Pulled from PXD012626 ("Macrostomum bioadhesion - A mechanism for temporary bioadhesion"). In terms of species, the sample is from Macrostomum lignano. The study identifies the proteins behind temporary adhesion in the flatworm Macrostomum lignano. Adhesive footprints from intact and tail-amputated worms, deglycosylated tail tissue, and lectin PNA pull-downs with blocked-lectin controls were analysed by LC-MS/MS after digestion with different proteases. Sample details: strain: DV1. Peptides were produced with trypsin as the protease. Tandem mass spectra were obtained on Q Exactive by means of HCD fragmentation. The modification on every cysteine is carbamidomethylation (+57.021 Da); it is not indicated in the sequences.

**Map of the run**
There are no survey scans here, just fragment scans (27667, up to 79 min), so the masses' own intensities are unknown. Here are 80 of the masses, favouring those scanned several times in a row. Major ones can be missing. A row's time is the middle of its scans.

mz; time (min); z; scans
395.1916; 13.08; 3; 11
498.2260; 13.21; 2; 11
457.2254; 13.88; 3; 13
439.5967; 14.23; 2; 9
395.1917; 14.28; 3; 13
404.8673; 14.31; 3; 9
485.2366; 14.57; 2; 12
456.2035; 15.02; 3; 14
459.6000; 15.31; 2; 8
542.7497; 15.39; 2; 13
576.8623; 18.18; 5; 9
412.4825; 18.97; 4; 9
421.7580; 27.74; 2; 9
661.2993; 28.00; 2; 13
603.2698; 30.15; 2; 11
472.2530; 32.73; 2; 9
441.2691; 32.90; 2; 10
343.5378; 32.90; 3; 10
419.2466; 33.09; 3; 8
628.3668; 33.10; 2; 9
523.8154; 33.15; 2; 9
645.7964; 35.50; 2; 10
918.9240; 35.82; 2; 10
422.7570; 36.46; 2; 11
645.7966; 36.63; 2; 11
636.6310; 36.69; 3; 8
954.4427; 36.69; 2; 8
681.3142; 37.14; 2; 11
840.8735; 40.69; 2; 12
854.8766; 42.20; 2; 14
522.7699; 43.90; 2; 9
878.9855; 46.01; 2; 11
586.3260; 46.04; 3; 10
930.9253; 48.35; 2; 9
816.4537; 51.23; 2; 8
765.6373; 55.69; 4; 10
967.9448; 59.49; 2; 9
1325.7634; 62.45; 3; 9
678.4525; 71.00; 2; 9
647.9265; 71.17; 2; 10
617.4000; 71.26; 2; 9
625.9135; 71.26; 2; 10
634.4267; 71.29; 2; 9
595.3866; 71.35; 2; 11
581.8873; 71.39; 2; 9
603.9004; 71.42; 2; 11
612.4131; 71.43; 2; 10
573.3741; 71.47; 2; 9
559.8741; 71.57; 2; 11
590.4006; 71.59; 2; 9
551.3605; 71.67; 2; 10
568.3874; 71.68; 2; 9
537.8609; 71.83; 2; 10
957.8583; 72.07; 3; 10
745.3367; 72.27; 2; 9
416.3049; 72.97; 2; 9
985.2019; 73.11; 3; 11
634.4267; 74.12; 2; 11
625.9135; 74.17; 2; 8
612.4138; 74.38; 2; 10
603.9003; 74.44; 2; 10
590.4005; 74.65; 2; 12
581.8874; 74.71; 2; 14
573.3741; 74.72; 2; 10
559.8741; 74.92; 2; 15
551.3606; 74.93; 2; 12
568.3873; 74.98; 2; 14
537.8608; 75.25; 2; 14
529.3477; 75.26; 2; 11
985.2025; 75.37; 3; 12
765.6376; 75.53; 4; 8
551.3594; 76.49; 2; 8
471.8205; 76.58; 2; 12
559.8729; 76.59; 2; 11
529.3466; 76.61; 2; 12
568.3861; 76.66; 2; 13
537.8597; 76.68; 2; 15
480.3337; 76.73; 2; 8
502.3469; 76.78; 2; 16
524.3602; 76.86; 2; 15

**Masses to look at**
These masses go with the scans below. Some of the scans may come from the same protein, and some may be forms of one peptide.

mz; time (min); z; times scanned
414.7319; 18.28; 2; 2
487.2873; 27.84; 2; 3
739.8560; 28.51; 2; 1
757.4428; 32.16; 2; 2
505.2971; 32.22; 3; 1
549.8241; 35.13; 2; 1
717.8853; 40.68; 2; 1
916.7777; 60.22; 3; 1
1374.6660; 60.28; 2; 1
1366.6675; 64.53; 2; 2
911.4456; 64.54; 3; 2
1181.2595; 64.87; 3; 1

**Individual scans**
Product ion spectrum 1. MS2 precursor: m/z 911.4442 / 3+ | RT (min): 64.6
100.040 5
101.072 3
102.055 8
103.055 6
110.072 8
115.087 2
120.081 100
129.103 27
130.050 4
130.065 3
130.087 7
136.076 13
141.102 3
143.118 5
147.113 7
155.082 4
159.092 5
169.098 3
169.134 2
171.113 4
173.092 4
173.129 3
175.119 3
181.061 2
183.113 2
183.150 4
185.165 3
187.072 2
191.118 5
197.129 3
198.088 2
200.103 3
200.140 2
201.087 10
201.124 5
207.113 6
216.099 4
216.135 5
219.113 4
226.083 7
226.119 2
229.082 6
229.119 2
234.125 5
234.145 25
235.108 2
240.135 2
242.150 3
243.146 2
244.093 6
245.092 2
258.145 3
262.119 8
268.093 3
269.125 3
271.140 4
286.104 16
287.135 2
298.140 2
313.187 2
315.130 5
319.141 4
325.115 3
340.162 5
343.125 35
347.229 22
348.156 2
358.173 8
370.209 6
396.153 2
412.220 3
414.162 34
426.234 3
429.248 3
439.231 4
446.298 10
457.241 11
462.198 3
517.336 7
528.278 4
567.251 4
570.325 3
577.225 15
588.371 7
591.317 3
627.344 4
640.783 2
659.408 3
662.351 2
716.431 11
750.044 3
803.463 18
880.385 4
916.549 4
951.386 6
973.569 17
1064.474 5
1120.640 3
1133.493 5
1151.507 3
Peptide: (+42.01)-GEGGAYMKDLSFAENFGLSGAAAVISK
Match confidence: very strong
Alternatives: none in contention
Annotation:
100.040 b1
102.055 imm. E
120.081 imm. F
129.103 y1-18
130.087 y1-17
136.076 imm. Y
143.118 GL-28 internal
147.113 y1
171.113 GL internal
173.129 LS-28 internal
183.113 LS-18 internal
187.072 EG internal
191.118 FA-28 internal
198.088 SGA-18 internal
200.103 GAA internal
201.087 a2
201.124 LS internal
207.113 AY-28 internal
216.099 SGA internal
216.135 y2-18
219.113 FA internal
226.083 EN-18 internal
229.082 b2
229.119 DL internal
234.125 NF-28 internal
234.145 y2
235.108 AY internal
240.135 GLS-18 internal
242.150 AAV internal
244.093 EN internal
258.145 GLS internal
262.119 NF internal
268.093 b3-18
271.140 GAAA internal
286.104 b3
287.135 SGAA internal
313.187 AAAV internal
315.130 a4
319.141 NFG internal
325.115 b4-18
343.125 b4
347.229 y3
348.156 FAE internal
396.153 b5-18
414.162 b5
446.298 y4
462.198 FAEN internal
517.336 y5
567.251 b11-18^2+
577.225 b6
588.371 y6
640.783 b12-18^2+
659.408 y7
716.431 y8
803.463 y9
880.385 b16^2+
916.549 y10
951.386 b9
973.569 y11
1064.474 b10
1120.640 y12
1133.493 b11-18
1151.507 b11

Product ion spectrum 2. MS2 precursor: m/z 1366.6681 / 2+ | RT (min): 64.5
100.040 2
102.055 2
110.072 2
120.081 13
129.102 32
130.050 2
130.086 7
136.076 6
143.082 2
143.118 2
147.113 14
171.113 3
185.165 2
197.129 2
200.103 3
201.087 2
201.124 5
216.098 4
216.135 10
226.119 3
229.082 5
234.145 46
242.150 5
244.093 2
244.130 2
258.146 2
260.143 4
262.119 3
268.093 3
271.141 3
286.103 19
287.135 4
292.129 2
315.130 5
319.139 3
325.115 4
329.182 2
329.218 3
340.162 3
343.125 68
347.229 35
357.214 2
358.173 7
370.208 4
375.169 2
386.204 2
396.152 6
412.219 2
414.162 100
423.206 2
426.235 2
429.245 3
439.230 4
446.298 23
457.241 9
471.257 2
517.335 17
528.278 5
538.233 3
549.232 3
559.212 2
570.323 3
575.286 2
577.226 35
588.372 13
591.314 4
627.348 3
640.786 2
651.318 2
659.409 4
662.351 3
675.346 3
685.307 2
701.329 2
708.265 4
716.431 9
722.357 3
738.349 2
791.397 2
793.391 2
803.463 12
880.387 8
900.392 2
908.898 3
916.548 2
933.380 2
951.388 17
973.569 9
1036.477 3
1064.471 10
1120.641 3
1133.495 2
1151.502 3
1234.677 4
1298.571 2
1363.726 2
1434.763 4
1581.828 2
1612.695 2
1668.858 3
Same neutral mass as scan 1, at another charge and at about the same time. Shared peaks include that scan's y5, y6, y7, y8, y9, y10, y11 and y12.
Peptide: (+42.01)-GEGGAYMKDLSFAENFGLSGAAAVISK
Match confidence: very strong
Alternatives: none in contention
Annotation:
100.040 b1
102.055 imm. E
120.081 imm. F
129.102 y1-18
130.086 y1-17
136.076 imm. Y
143.082 AA internal
143.118 GL-28 internal
147.113 y1
171.113 GL internal
200.103 GAA internal
201.087 a2
201.124 LS internal
216.098 SGA internal
216.135 y2-18
229.082 b2
234.145 y2
242.150 AAV internal
244.093 EN internal
244.130 KD internal
258.146 GLS internal
260.143 MK internal
262.119 NF internal
268.093 b3-18
271.141 GAAA internal
286.103 b3
287.135 SGAA internal
292.129 GAY internal
315.130 a4
319.139 NFG internal
325.115 b4-18
329.182 LSGA internal
329.218 y3-18
343.125 b4
347.229 y3
357.214 KDL internal
375.169 MKD internal
396.152 b5-18
414.162 b5
423.206 YMK internal
446.298 y4
517.335 y5
538.233 YMKD internal
549.232 a6
559.212 b6-18
577.226 b6
588.372 y6
659.409 y7
685.307 b13^2+
708.265 b7
716.431 y8
803.463 y9
880.387 b16^2+
908.898 b17^2+
916.548 y10
933.380 b9-18
951.388 b9
973.569 y11
1036.477 a10
1064.471 b10
1120.641 y12
1133.495 b11-18
1151.502 b11
1234.677 y13
1298.571 b12
1363.726 y14
1434.763 y15
1581.828 y16
1612.695 b15
1668.858 y17

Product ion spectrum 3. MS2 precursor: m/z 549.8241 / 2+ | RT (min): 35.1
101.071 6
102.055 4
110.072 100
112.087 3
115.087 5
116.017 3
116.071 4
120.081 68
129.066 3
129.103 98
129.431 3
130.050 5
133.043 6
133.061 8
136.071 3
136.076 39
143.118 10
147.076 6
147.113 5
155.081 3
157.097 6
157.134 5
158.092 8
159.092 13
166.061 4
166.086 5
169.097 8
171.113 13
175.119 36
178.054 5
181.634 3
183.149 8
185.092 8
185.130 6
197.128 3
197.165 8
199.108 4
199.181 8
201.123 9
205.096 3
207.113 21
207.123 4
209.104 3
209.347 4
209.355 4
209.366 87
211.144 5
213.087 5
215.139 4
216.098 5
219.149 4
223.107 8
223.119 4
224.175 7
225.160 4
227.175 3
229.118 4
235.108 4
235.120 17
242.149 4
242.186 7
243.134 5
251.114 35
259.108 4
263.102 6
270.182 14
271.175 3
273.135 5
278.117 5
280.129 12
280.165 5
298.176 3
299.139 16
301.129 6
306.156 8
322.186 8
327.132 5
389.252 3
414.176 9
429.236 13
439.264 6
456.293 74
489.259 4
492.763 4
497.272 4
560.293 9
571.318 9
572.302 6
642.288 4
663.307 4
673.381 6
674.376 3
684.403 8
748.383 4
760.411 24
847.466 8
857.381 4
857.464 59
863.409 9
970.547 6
Peptide: KLPSLAQWR
Match confidence: very strong
Alternatives: none in contention
Annotation:
101.071 imm. Q
112.087 imm. R-17
158.092 y1-17
159.092 imm. W
175.119 y1
224.175 b2-18
225.160 b2-17
242.186 b2
270.182 b5^2+
429.236 y7^2+
489.259 y3
560.293 y4
673.381 y5
760.411 y6
857.464 y7
970.547 y8

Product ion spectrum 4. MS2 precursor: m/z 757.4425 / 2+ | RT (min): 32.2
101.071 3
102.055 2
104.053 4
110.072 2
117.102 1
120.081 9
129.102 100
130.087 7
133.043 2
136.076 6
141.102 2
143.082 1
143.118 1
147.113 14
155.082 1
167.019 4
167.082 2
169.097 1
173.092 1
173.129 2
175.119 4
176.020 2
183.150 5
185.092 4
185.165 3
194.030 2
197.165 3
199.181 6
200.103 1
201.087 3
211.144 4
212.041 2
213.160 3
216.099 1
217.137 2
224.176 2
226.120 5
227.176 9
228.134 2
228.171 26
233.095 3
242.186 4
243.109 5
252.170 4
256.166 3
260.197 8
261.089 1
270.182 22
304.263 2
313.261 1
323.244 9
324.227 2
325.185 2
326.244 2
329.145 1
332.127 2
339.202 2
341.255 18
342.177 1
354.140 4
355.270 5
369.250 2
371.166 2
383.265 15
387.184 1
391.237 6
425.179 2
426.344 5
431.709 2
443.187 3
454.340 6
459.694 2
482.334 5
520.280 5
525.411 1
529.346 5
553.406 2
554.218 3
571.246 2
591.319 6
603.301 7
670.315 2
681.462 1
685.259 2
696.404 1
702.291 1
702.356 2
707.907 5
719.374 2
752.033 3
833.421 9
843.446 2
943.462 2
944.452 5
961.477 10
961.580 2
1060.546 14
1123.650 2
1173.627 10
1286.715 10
Peptide: VKLLVQNQAEMIK
Match confidence: very strong
Alternatives: none in contention
Annotation:
101.071 imm. Q
102.055 imm. E
104.053 imm. M
129.102 y1-18
130.087 y1-17
147.113 y1
211.144 b2-17
228.171 b2
242.186 y2-18
260.197 y2
313.261 a3
323.244 b3-18
324.227 b3-17
326.244 LLV internal
329.145 QAE internal
332.127 AEM internal
341.255 b3
342.177 VQN internal
355.270 KLL internal
371.166 QNQ internal
391.237 y3
426.344 a4
443.187 NQAE internal
454.340 b4
520.280 y4
525.411 a5
553.406 b5
591.319 y5
681.462 b6
702.356 y6-17
707.907 y12^2+
719.374 y6
833.421 y7
943.462 y8-18
944.452 y8-17
961.477 y8
1060.546 y9
1123.650 b10
1173.627 y10
1286.715 y11

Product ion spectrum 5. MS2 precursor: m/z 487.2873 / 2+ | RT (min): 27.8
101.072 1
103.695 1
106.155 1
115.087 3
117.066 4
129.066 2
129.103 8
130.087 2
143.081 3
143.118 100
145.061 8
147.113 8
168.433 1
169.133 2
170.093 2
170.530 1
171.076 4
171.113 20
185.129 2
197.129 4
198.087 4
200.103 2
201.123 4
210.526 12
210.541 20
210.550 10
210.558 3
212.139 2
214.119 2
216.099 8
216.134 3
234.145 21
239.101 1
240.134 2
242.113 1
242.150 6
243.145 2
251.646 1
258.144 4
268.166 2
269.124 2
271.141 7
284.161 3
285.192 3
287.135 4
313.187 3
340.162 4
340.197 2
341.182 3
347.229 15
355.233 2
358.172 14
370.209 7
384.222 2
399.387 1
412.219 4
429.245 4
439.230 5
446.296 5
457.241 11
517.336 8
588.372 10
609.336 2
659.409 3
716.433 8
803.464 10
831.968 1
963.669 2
Against scan 1, this peptide measures about 1758.75 Da lighter. Recurring here: that scan's y2, y3, y4, y5, y6, y7, y8 and y9.
Peptide: GLSGAAAVISK
Match confidence: very strong
Alternatives: none in contention
Annotation:
101.072 GA-28 internal
115.087 AA-28 internal
117.066 SG-28 internal
129.066 GA internal
129.103 y1-18
130.087 y1-17
143.081 AA internal
143.118 a2
145.061 SG internal
147.113 y1
171.113 b2
198.087 SGA-18 internal
200.103 GAA internal
201.123 LS internal
214.119 AAA internal
216.099 SGA internal
216.134 y2-18
234.145 y2
240.134 b3-18
242.150 AAV internal
258.144 b3
271.141 GAAA internal
287.135 SGAA internal
313.187 AAAV internal
347.229 y3
355.233 AAVI internal
429.245 a6
439.230 b6-18
446.296 y4
457.241 b6
517.336 y5
588.372 y6
609.336 b8-18
659.409 y7
716.433 y8
803.464 y9

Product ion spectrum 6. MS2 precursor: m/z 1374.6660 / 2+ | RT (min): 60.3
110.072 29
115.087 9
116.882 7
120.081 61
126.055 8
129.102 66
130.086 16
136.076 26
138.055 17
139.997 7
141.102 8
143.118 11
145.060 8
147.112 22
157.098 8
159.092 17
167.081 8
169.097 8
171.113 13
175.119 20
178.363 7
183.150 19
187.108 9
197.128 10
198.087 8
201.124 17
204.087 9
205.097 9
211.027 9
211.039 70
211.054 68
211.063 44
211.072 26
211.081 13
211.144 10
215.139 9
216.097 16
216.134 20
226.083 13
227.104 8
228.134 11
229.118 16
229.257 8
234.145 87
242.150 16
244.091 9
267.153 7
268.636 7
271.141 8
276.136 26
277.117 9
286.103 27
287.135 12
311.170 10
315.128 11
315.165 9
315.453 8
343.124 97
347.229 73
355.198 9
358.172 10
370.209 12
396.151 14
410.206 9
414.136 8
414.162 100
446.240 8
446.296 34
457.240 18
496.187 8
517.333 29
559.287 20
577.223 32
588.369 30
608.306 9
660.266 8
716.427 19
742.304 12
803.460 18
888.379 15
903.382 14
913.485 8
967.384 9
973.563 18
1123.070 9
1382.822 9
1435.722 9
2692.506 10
Compared with scan 2, the neutral mass is about 16.00 Da heavier. Recurring here: scan 2's y2, y3, y4, y5, y6, y8, y9 and y11. Moved by the same mass, divided by the ion's charge: that scan's b9 to 967.384, b16^2+ to 888.379.
Peptide: (+42.01)-GEGGAYM(+15.99)KDLSFAENFGLSGAAAVISK
Match confidence: very strong
Alternatives: none in contention
Annotation:
120.081 imm. F
129.102 y1-18
130.086 y1-17
136.076 imm. Y
143.118 GL-28 internal
145.060 SG internal
147.112 y1
171.113 GL internal
198.087 SGA-18 internal
201.124 LS internal
205.097 FG internal
211.072 b2-18
216.097 SGA internal
216.134 y2-18
226.083 EN-18 internal
229.118 DL internal
234.145 y2
242.150 AAV internal
244.091 EN internal
271.141 GAAA internal
276.136 M(+15.99)K internal
286.103 b3
287.135 SGAA internal
315.128 a4
315.165 GLSG internal
343.124 b4
347.229 y3
396.151 b5-18
414.162 b5
446.296 y4
517.333 y5
577.223 b6
588.369 y6
716.427 y8
803.460 y9
888.379 b16^2+
903.382 b9-64
967.384 b9
973.563 y11

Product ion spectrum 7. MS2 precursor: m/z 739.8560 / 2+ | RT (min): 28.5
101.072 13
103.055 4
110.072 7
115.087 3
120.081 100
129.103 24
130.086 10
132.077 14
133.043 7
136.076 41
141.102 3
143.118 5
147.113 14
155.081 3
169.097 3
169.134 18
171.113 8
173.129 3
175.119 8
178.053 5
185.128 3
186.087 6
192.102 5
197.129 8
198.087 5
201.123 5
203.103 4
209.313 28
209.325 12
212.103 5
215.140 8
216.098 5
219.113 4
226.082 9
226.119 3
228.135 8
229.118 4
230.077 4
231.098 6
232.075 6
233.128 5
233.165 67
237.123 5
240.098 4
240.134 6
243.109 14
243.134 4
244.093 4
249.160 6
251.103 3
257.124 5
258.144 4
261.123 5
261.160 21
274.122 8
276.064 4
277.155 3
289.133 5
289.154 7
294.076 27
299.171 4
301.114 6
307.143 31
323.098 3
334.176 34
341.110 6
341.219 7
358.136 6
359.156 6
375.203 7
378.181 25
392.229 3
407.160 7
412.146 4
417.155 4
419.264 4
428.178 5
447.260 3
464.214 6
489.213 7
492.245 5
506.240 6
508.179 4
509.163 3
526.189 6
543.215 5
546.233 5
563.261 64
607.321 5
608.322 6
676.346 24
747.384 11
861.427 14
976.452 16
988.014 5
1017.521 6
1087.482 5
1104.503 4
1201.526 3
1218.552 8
Peptide: FLNQDNAIGQACK
Match confidence: very strong
Alternatives: none in contention
Annotation:
101.072 imm. Q
120.081 imm. F
129.103 y1-18
130.086 y1-17
133.043 imm. C(cam)
143.118 IG-28 internal
147.113 y1
171.113 IG internal
185.128 AI internal
186.087 NA internal
216.098 QD-28 internal
228.135 LN internal
230.077 DN internal
232.075 AC internal
233.165 a2
243.109 NQ internal
244.093 QD internal
257.124 GQA internal
261.160 b2
289.133 y2-18
299.171 NAI internal
301.114 DNA internal
307.143 y2
358.136 NQD internal
375.203 b3
378.181 y3
417.155 GQAC internal
489.213 y4-17
506.240 y4
546.233 y5-17
563.261 y5
676.346 y6
747.384 y7
861.427 y8
976.452 y9
1087.482 y10-17
1104.503 y10
1201.526 y11-17
1218.552 y11

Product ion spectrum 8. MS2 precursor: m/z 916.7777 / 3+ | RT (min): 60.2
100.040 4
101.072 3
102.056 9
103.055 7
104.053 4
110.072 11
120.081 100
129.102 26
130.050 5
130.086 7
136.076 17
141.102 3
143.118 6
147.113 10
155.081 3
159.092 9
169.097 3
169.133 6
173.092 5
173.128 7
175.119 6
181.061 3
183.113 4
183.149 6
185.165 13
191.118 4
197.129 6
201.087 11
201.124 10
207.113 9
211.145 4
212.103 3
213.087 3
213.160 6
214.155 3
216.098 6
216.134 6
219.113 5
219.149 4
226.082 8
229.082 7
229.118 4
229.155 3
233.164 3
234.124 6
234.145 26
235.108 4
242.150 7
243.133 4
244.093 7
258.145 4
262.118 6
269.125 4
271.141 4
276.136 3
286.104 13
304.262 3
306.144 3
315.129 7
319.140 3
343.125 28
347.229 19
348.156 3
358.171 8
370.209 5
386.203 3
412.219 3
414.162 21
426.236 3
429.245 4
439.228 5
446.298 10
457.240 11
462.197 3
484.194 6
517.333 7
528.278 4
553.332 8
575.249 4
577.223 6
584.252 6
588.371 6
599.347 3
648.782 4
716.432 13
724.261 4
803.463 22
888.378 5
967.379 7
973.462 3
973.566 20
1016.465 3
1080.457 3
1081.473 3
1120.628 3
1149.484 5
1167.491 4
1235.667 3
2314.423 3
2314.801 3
Same neutral mass as scan 6, at another charge and at about the same time. Recurring here: that scan's y2, y3, y4, y5, y6, y8, y9 and y11.
Peptide: (+42.01)-GEGGAYM(+15.99)KDLSFAENFGLSGAAAVISK
Match confidence: very strong
Alternatives: none in contention
Annotation:
100.040 b1
102.056 imm. E
104.053 imm. M
120.081 imm. F
129.102 y1-18
130.086 y1-17
136.076 imm. Y
147.113 y1
173.128 LS-28 internal
183.113 LS-18 internal
185.165 VI-28 internal
191.118 FA-28 internal
201.087 a2
201.124 LS internal
207.113 AY-28 internal
213.160 VI internal
216.098 SGA internal
216.134 y2-18
219.113 FA internal
226.082 EN-18 internal
229.082 b2
229.118 DL internal
234.124 NF-28 internal
234.145 y2
235.108 AY internal
242.150 AAV internal
244.093 EN internal
258.145 GLS internal
262.118 NF internal
271.141 GAAA internal
276.136 M(+15.99)K internal
286.104 b3
306.144 SFA internal
315.129 a4
319.140 NFG internal
343.125 b4
347.229 y3
348.156 FAE internal
414.162 b5
446.298 y4
462.197 FAEN internal
484.194 b9^2+
517.333 y5
575.249 b11-18^2+
577.223 b6
584.252 b11^2+
588.371 y6
648.782 b12-18^2+
716.432 y8
724.261 b7
803.463 y9
888.378 b16^2+
967.379 b9
973.566 y11
1016.465 b10-64
1080.457 b10
1120.628 y12
1149.484 b11-18
1167.491 b11

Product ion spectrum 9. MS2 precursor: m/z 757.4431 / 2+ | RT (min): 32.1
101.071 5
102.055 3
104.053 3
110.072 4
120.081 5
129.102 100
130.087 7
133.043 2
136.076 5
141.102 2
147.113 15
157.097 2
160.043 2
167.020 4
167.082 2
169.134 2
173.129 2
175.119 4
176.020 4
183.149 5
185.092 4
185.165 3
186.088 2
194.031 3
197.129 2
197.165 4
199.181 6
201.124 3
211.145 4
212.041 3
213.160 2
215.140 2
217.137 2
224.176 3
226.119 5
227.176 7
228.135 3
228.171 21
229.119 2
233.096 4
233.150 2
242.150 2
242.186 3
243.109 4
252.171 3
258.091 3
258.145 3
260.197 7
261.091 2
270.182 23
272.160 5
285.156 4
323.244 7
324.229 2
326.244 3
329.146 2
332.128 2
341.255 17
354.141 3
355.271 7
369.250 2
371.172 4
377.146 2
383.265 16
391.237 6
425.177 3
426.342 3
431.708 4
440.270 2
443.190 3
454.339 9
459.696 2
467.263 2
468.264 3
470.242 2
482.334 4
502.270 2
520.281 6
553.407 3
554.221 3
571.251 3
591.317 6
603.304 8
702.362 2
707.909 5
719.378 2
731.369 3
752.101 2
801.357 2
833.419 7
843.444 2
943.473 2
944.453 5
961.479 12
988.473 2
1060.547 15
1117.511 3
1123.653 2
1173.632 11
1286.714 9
The same precursor as scan 4 and at about the same time. The peaks in common include scan 4's y5, y6, y7, y8, y9, y10, y11 and y12^2+.
Peptide: VKLLVQNQAEMIK
Match confidence: very strong
Alternatives: none in contention
Annotation:
101.071 imm. Q
102.055 imm. E
104.053 imm. M
129.102 y1-18
130.087 y1-17
147.113 y1
211.145 b2-17
228.171 b2
242.186 y2-18
260.197 y2
323.244 b3-18
324.229 b3-17
326.244 LLV internal
329.146 QAE internal
332.128 AEM internal
341.255 b3
355.271 KLL internal
391.237 y3
426.342 a4
443.190 NQAE internal
454.339 b4
502.270 y4-18
520.281 y4
553.407 b5
591.317 y5
707.909 y12^2+
719.378 y6
833.419 y7
943.473 y8-18
944.453 y8-17
961.479 y8
1060.547 y9
1123.653 b10
1173.632 y10
1286.714 y11

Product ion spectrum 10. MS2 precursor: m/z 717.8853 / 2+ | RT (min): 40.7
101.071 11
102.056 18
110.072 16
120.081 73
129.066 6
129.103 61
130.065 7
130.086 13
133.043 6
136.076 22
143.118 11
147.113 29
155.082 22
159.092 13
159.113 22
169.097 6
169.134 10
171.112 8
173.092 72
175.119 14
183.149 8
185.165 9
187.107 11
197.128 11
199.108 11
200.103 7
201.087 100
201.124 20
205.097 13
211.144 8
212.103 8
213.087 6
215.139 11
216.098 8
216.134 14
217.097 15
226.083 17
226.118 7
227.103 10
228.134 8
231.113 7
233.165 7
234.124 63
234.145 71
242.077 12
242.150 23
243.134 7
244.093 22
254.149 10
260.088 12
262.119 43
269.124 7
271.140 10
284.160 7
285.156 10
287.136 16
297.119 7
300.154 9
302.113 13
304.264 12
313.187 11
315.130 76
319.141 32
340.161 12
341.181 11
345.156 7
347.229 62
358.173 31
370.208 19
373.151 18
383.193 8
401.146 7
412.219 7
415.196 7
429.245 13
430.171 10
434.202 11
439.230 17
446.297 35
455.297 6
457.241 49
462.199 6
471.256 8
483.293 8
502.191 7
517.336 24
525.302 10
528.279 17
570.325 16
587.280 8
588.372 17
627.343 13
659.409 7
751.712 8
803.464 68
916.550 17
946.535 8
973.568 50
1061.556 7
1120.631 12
Against scan 5, this peptide measures about 461.20 Da heavier. The peaks in common include that scan's y1, y2, y3, y4, y5, y6, y7 and y9.
Peptide: AENFGLSGAAAVISK
Match confidence: very strong
Alternatives: none in contention
Annotation:
101.071 GA-28 internal
102.056 imm. E
120.081 imm. F
129.066 GA internal
129.103 y1-18
130.086 y1-17
143.118 GL-28 internal
147.113 y1
171.112 GL internal
173.092 a2
200.103 GAA internal
201.087 b2
201.124 LS internal
205.097 FG internal
216.098 SGA internal
216.134 y2-18
226.083 EN-18 internal
234.124 NF-28 internal
234.145 y2
242.150 AAV internal
244.093 EN internal
262.119 NF internal
271.140 GAAA internal
287.136 a3
297.119 b3-18
313.187 AAAV internal
315.130 b3
319.141 NFG internal
347.229 y3
434.202 a4
446.297 y4
462.199 b4
502.191 b5-17
517.336 y5
588.372 y6
659.409 y7
803.464 y9
916.550 y10
973.568 y11
1120.631 y12

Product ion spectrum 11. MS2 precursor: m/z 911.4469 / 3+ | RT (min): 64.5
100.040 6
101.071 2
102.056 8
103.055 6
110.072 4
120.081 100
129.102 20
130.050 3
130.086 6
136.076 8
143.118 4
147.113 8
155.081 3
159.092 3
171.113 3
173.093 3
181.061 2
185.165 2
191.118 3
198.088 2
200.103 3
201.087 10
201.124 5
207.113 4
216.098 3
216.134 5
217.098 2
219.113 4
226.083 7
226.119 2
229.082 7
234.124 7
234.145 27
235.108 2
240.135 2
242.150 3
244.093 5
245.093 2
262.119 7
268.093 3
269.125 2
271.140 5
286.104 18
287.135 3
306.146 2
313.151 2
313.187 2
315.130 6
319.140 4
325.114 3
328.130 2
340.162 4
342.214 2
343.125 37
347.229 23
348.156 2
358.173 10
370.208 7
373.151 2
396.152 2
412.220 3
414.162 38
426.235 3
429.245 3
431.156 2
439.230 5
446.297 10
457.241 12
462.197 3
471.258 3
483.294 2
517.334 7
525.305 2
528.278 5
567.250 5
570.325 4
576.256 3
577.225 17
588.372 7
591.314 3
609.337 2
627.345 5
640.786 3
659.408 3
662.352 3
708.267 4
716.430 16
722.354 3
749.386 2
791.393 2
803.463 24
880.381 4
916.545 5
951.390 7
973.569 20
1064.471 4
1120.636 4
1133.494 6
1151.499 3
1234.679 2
Same neutral mass as scan 2, at another charge and at about the same time. Recurring here: that scan's y6, y7, y8, y9, y10, y11, y12 and y13.
Peptide: (+42.01)-GEGGAYMKDLSFAENFGLSGAAAVISK
Match confidence: very strong
Alternatives: none in contention
Annotation:
100.040 b1
102.056 imm. E
120.081 imm. F
129.102 y1-18
130.086 y1-17
136.076 imm. Y
143.118 GL-28 internal
147.113 y1
171.113 GL internal
191.118 FA-28 internal
198.088 SGA-18 internal
200.103 GAA internal
201.087 a2
201.124 LS internal
207.113 AY-28 internal
216.098 SGA internal
216.134 y2-18
219.113 FA internal
226.083 EN-18 internal
229.082 b2
234.124 NF-28 internal
234.145 y2
235.108 AY internal
242.150 AAV internal
244.093 EN internal
262.119 NF internal
268.093 b3-18
271.140 GAAA internal
286.104 b3
287.135 SGAA internal
306.146 SFA internal
313.187 AAAV internal
315.130 a4
319.140 NFG internal
325.114 b4-18
343.125 b4
347.229 y3
348.156 FAE internal
396.152 b5-18
414.162 b5
446.297 y4
462.197 FAEN internal
517.334 y5
567.250 b11-18^2+
576.256 b11^2+
577.225 b6
588.372 y6
640.786 b12-18^2+
659.408 y7
708.267 b7
716.430 y8
803.463 y9
880.381 b16^2+
916.545 y10
951.390 b9
973.569 y11
1064.471 b10
1120.636 y12
1133.494 b11-18
1151.499 b11
1234.679 y13

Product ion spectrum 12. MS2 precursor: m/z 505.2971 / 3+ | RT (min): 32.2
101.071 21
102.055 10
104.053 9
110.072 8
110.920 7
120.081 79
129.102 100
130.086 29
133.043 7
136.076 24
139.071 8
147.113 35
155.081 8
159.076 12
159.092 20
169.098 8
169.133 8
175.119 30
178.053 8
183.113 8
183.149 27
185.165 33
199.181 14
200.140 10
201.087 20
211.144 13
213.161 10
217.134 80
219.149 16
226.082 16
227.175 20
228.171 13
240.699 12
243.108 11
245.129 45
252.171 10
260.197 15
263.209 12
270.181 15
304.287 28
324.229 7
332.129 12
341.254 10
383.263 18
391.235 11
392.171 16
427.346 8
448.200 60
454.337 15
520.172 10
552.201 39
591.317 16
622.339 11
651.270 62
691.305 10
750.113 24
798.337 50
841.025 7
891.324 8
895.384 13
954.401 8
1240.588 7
Same neutral mass as scan 4, at another charge and at about the same time. Recurring here: scan 4's b2, b3, b4, y1, y2, y3 and y5.
Peptide: VKLLVQNQAEMIK
Match confidence: strong
Alternatives: none in contention
Annotation:
101.071 imm. Q
102.055 imm. E
104.053 imm. M
129.102 y1-18
130.086 y1-17
147.113 y1
211.144 b2-17
228.171 b2
260.197 y2
324.229 b3-17
341.254 b3
391.235 y3
454.337 b4
591.317 y5

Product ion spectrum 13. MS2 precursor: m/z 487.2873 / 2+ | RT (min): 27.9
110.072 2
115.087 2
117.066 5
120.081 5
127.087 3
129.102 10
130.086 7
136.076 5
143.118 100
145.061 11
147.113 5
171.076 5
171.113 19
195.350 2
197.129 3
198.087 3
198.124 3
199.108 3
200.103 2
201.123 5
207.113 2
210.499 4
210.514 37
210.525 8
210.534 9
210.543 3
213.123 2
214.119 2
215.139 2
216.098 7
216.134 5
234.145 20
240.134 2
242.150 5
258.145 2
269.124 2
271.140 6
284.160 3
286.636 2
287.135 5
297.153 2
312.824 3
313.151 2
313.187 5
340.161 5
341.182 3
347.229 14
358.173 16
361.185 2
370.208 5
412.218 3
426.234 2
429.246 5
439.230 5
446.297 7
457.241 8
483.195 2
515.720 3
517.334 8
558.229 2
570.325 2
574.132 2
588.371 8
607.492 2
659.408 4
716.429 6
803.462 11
The same precursor as scan 5 and at about the same time. The peaks in common include that scan's y2, y3, y4, y5, y6, y7, y8 and y9.
Peptide: GLSGAAAVISK
Match confidence: very strong
Alternatives: none in contention
Annotation:
117.066 SG-28 internal
129.102 y1-18
130.086 y1-17
143.118 a2
145.061 SG internal
147.113 y1
171.113 b2
198.087 SGA-18 internal
200.103 GAA internal
201.123 LS internal
214.119 AAA internal
216.098 SGA internal
216.134 y2-18
234.145 y2
240.134 b3-18
242.150 AAV internal
258.145 b3
271.140 GAAA internal
287.135 SGAA internal
297.153 b4-18
313.187 AAAV internal
347.229 y3
429.246 a6
439.230 b6-18
446.297 y4
457.241 b6
517.334 y5
588.371 y6
659.408 y7
716.429 y8
803.462 y9

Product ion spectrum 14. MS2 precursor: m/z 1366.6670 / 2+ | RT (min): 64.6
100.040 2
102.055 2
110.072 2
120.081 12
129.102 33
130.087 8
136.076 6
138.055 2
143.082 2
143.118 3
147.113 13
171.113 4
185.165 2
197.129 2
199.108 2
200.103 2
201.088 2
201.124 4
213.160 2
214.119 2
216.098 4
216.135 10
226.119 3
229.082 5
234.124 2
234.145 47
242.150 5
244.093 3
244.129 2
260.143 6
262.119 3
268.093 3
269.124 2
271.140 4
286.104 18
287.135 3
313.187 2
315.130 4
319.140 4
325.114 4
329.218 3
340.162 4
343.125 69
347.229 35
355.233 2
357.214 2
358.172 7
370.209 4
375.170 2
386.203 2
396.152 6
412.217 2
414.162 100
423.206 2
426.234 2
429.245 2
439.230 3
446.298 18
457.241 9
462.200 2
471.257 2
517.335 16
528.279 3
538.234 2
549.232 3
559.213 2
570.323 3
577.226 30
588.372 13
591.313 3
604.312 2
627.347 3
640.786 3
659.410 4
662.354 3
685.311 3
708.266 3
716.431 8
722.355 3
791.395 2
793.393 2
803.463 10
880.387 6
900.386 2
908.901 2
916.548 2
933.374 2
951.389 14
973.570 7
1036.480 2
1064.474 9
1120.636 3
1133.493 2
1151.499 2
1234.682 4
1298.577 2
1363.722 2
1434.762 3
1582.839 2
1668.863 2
The same neutral mass as scan 11, at another charge and at about the same time. Recurring here: that scan's y6, y7, y8, y9, y10, y11, y12 and y13.
Peptide: (+42.01)-GEGGAYMKDLSFAENFGLSGAAAVISK
Match confidence: very strong
Alternatives: none in contention
Annotation:
100.040 b1
102.055 imm. E
120.081 imm. F
129.102 y1-18
130.087 y1-17
136.076 imm. Y
143.082 AA internal
143.118 GL-28 internal
147.113 y1
171.113 GL internal
185.165 VI-28 internal
200.103 GAA internal
201.088 a2
201.124 LS internal
213.160 VI internal
214.119 AAA internal
216.098 SGA internal
216.135 y2-18
229.082 b2
234.124 NF-28 internal
234.145 y2
242.150 AAV internal
244.093 EN internal
244.129 KD internal
260.143 MK internal
262.119 NF internal
268.093 b3-18
271.140 GAAA internal
286.104 b3
287.135 SGAA internal
313.187 AAAV internal
315.130 a4
319.140 NFG internal
325.114 b4-18
329.218 y3-18
343.125 b4
347.229 y3
355.233 AAVI internal
357.214 KDL internal
375.170 MKD internal
396.152 b5-18
414.162 b5
423.206 YMK internal
446.298 y4
462.200 FAEN internal
517.335 y5
538.234 YMKD internal
549.232 a6
559.213 b6-18
577.226 b6
588.372 y6
659.410 y7
685.311 b13^2+
708.266 b7
716.431 y8
803.463 y9
880.387 b16^2+
900.386 b17-17^2+
908.901 b17^2+
916.548 y10
933.374 b9-18
951.389 b9
973.570 y11
1036.480 a10
1064.474 b10
1120.636 y12
1133.493 b11-18
1151.499 b11
1234.682 y13
1298.577 b12
1363.722 y14
1434.762 y15
1668.863 y17

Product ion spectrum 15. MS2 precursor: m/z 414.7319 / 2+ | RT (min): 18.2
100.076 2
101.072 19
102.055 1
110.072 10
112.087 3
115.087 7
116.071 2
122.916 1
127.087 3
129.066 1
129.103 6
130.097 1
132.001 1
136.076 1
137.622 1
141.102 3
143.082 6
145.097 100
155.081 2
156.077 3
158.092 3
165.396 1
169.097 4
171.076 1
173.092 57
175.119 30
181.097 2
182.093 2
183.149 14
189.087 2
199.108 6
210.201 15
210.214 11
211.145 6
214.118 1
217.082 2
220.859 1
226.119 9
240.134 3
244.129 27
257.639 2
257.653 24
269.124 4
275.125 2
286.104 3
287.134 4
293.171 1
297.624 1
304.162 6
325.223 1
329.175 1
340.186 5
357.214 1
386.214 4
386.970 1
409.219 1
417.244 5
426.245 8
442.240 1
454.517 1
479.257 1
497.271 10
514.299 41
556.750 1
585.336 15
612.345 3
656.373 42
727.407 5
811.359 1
Peptide: TAAAPIER
Match confidence: very strong
Alternatives: none in contention
Annotation:
102.055 imm. E
112.087 imm. R-17
115.087 AA-28 internal
141.102 AP-28 internal
143.082 AA internal
145.097 a2
155.081 b2-18
158.092 y1-17
169.097 AP internal
173.092 b2
175.119 y1
183.149 PI-28 internal
211.145 PI internal
214.118 AAA internal
226.119 b3-18
240.134 AAP internal
244.129 b3
257.653 y4^2+
287.134 y2-17
293.171 y5^2+
304.162 y2
340.186 PIE internal
417.244 y3
497.271 y4-17
514.299 y4
585.336 y5
656.373 y6
727.407 y7

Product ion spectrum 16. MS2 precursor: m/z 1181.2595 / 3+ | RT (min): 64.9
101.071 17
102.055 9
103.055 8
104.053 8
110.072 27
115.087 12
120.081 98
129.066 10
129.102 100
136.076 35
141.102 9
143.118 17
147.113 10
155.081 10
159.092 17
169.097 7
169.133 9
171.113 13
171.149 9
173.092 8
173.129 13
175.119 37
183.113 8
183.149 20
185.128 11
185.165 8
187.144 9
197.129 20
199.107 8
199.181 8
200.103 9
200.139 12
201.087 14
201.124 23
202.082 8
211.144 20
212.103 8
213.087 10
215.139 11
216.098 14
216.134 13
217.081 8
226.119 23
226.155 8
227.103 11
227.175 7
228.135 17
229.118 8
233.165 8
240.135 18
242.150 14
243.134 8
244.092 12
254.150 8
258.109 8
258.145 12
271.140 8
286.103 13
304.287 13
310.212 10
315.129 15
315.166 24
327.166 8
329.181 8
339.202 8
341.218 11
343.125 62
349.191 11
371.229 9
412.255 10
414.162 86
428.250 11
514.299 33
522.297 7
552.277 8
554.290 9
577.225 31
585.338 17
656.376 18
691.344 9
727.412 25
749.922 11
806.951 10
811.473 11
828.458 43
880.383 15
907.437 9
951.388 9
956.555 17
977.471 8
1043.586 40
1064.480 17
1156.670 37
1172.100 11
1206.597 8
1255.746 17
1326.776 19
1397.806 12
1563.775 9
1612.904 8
Against scan 2, this peptide measures about 809.44 Da heavier. Shared peaks include that scan's b3, b4, b5, b6, b9, b10 and b16^2+. Moved by the same mass: that scan's y1 to 956.555 (y9 here), y2 to 1043.586 (y10 here), y3 to 1156.670 (y11 here), y4 to 1255.746 (y12 here), y5 to 1326.776 (y13 here).
Peptide: (+42.01)-GEGGAYMKDLSFAENFGLSGAAAVISKTAAAPIER
Match confidence: very strong
Alternatives: none in contention
Annotation:
101.071 GA-28 internal
102.055 imm. E
104.053 imm. M
120.081 imm. F
129.066 GA internal
136.076 imm. Y
141.102 AP-28 internal
143.118 GL-28 internal
155.081 TA-18 internal
169.097 AP internal
171.113 GL internal
173.092 TA internal
173.129 LS-28 internal
175.119 y1
183.113 LS-18 internal
183.149 PI-28 internal
200.103 GAA internal
201.087 a2
201.124 LS internal
211.144 PI internal
215.139 IE-28 internal
216.098 SGA internal
216.134 SK internal
229.118 DL internal
240.135 AAP internal
242.150 AAV internal
243.134 IE internal
244.092 EN internal
258.109 a3
258.145 GLS internal
271.140 GAAA internal
286.103 b3
315.129 a4
315.166 GLSG internal
329.181 LSGA internal
343.125 b4
371.229 AVIS internal
414.162 b5
514.299 y4
522.297 y10^2+
577.225 b6
585.338 y5
656.376 y6
727.412 y7
806.951 y17^2+
828.458 y8
880.383 b16^2+
951.388 b9
956.555 y9
1043.586 y10
1064.480 b10
1156.670 y11
1255.746 y12
1326.776 y13
1397.806 y14
1612.904 y17

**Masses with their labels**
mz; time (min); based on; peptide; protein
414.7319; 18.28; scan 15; TAAAPIER; ADP/ATP translocase (A0A267FYQ0)
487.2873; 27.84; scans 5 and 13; GLSGAAAVISK; ADP/ATP translocase (A0A267FYQ0)
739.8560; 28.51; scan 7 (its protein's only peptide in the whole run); FLNQDNAIGQACK; Uncharacterized protein (A0A267G8C8) (rests on one peptide)
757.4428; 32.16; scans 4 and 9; VKLLVQNQAEMIK; ADP/ATP translocase (A0A267FYQ0)
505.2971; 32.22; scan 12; VKLLVQNQAEMIK; ADP/ATP translocase (A0A267FYQ0)
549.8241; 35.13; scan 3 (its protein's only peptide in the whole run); KLPSLAQWR; UBIQUITIN_CONJUGAT_2 domain-containing protein (A0A1I8GH27) (rests on one peptide)
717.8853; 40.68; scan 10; AENFGLSGAAAVISK; ADP/ATP translocase (A0A267FYQ0)
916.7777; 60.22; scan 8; (+42.01)-GEGGAYM(+15.99)KDLSFAENFGLSGAAAVISK; ADP/ATP translocase (A0A267FYQ0)
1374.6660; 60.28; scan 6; (+42.01)-GEGGAYM(+15.99)KDLSFAENFGLSGAAAVISK; ADP/ATP translocase (A0A267FYQ0)
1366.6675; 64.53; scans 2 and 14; (+42.01)-GEGGAYMKDLSFAENFGLSGAAAVISK; ADP/ATP translocase (A0A267FYQ0)
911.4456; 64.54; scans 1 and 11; (+42.01)-GEGGAYMKDLSFAENFGLSGAAAVISK; ADP/ATP translocase (A0A267FYQ0)
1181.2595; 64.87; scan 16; (+42.01)-GEGGAYMKDLSFAENFGLSGAAAVISKTAAAPIER; ADP/ATP translocase (A0A267FYQ0)

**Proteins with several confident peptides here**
- Scans 1, 2, 4, 5, 6, 8, 9, 10, 11, 12, 13, 14, 15 and 16: 6 peptides of ADP/ATP translocase (BOX15_Mlig015634g1, A0A267FYQ0). These scans cover residues 2-49 of its 312 residues.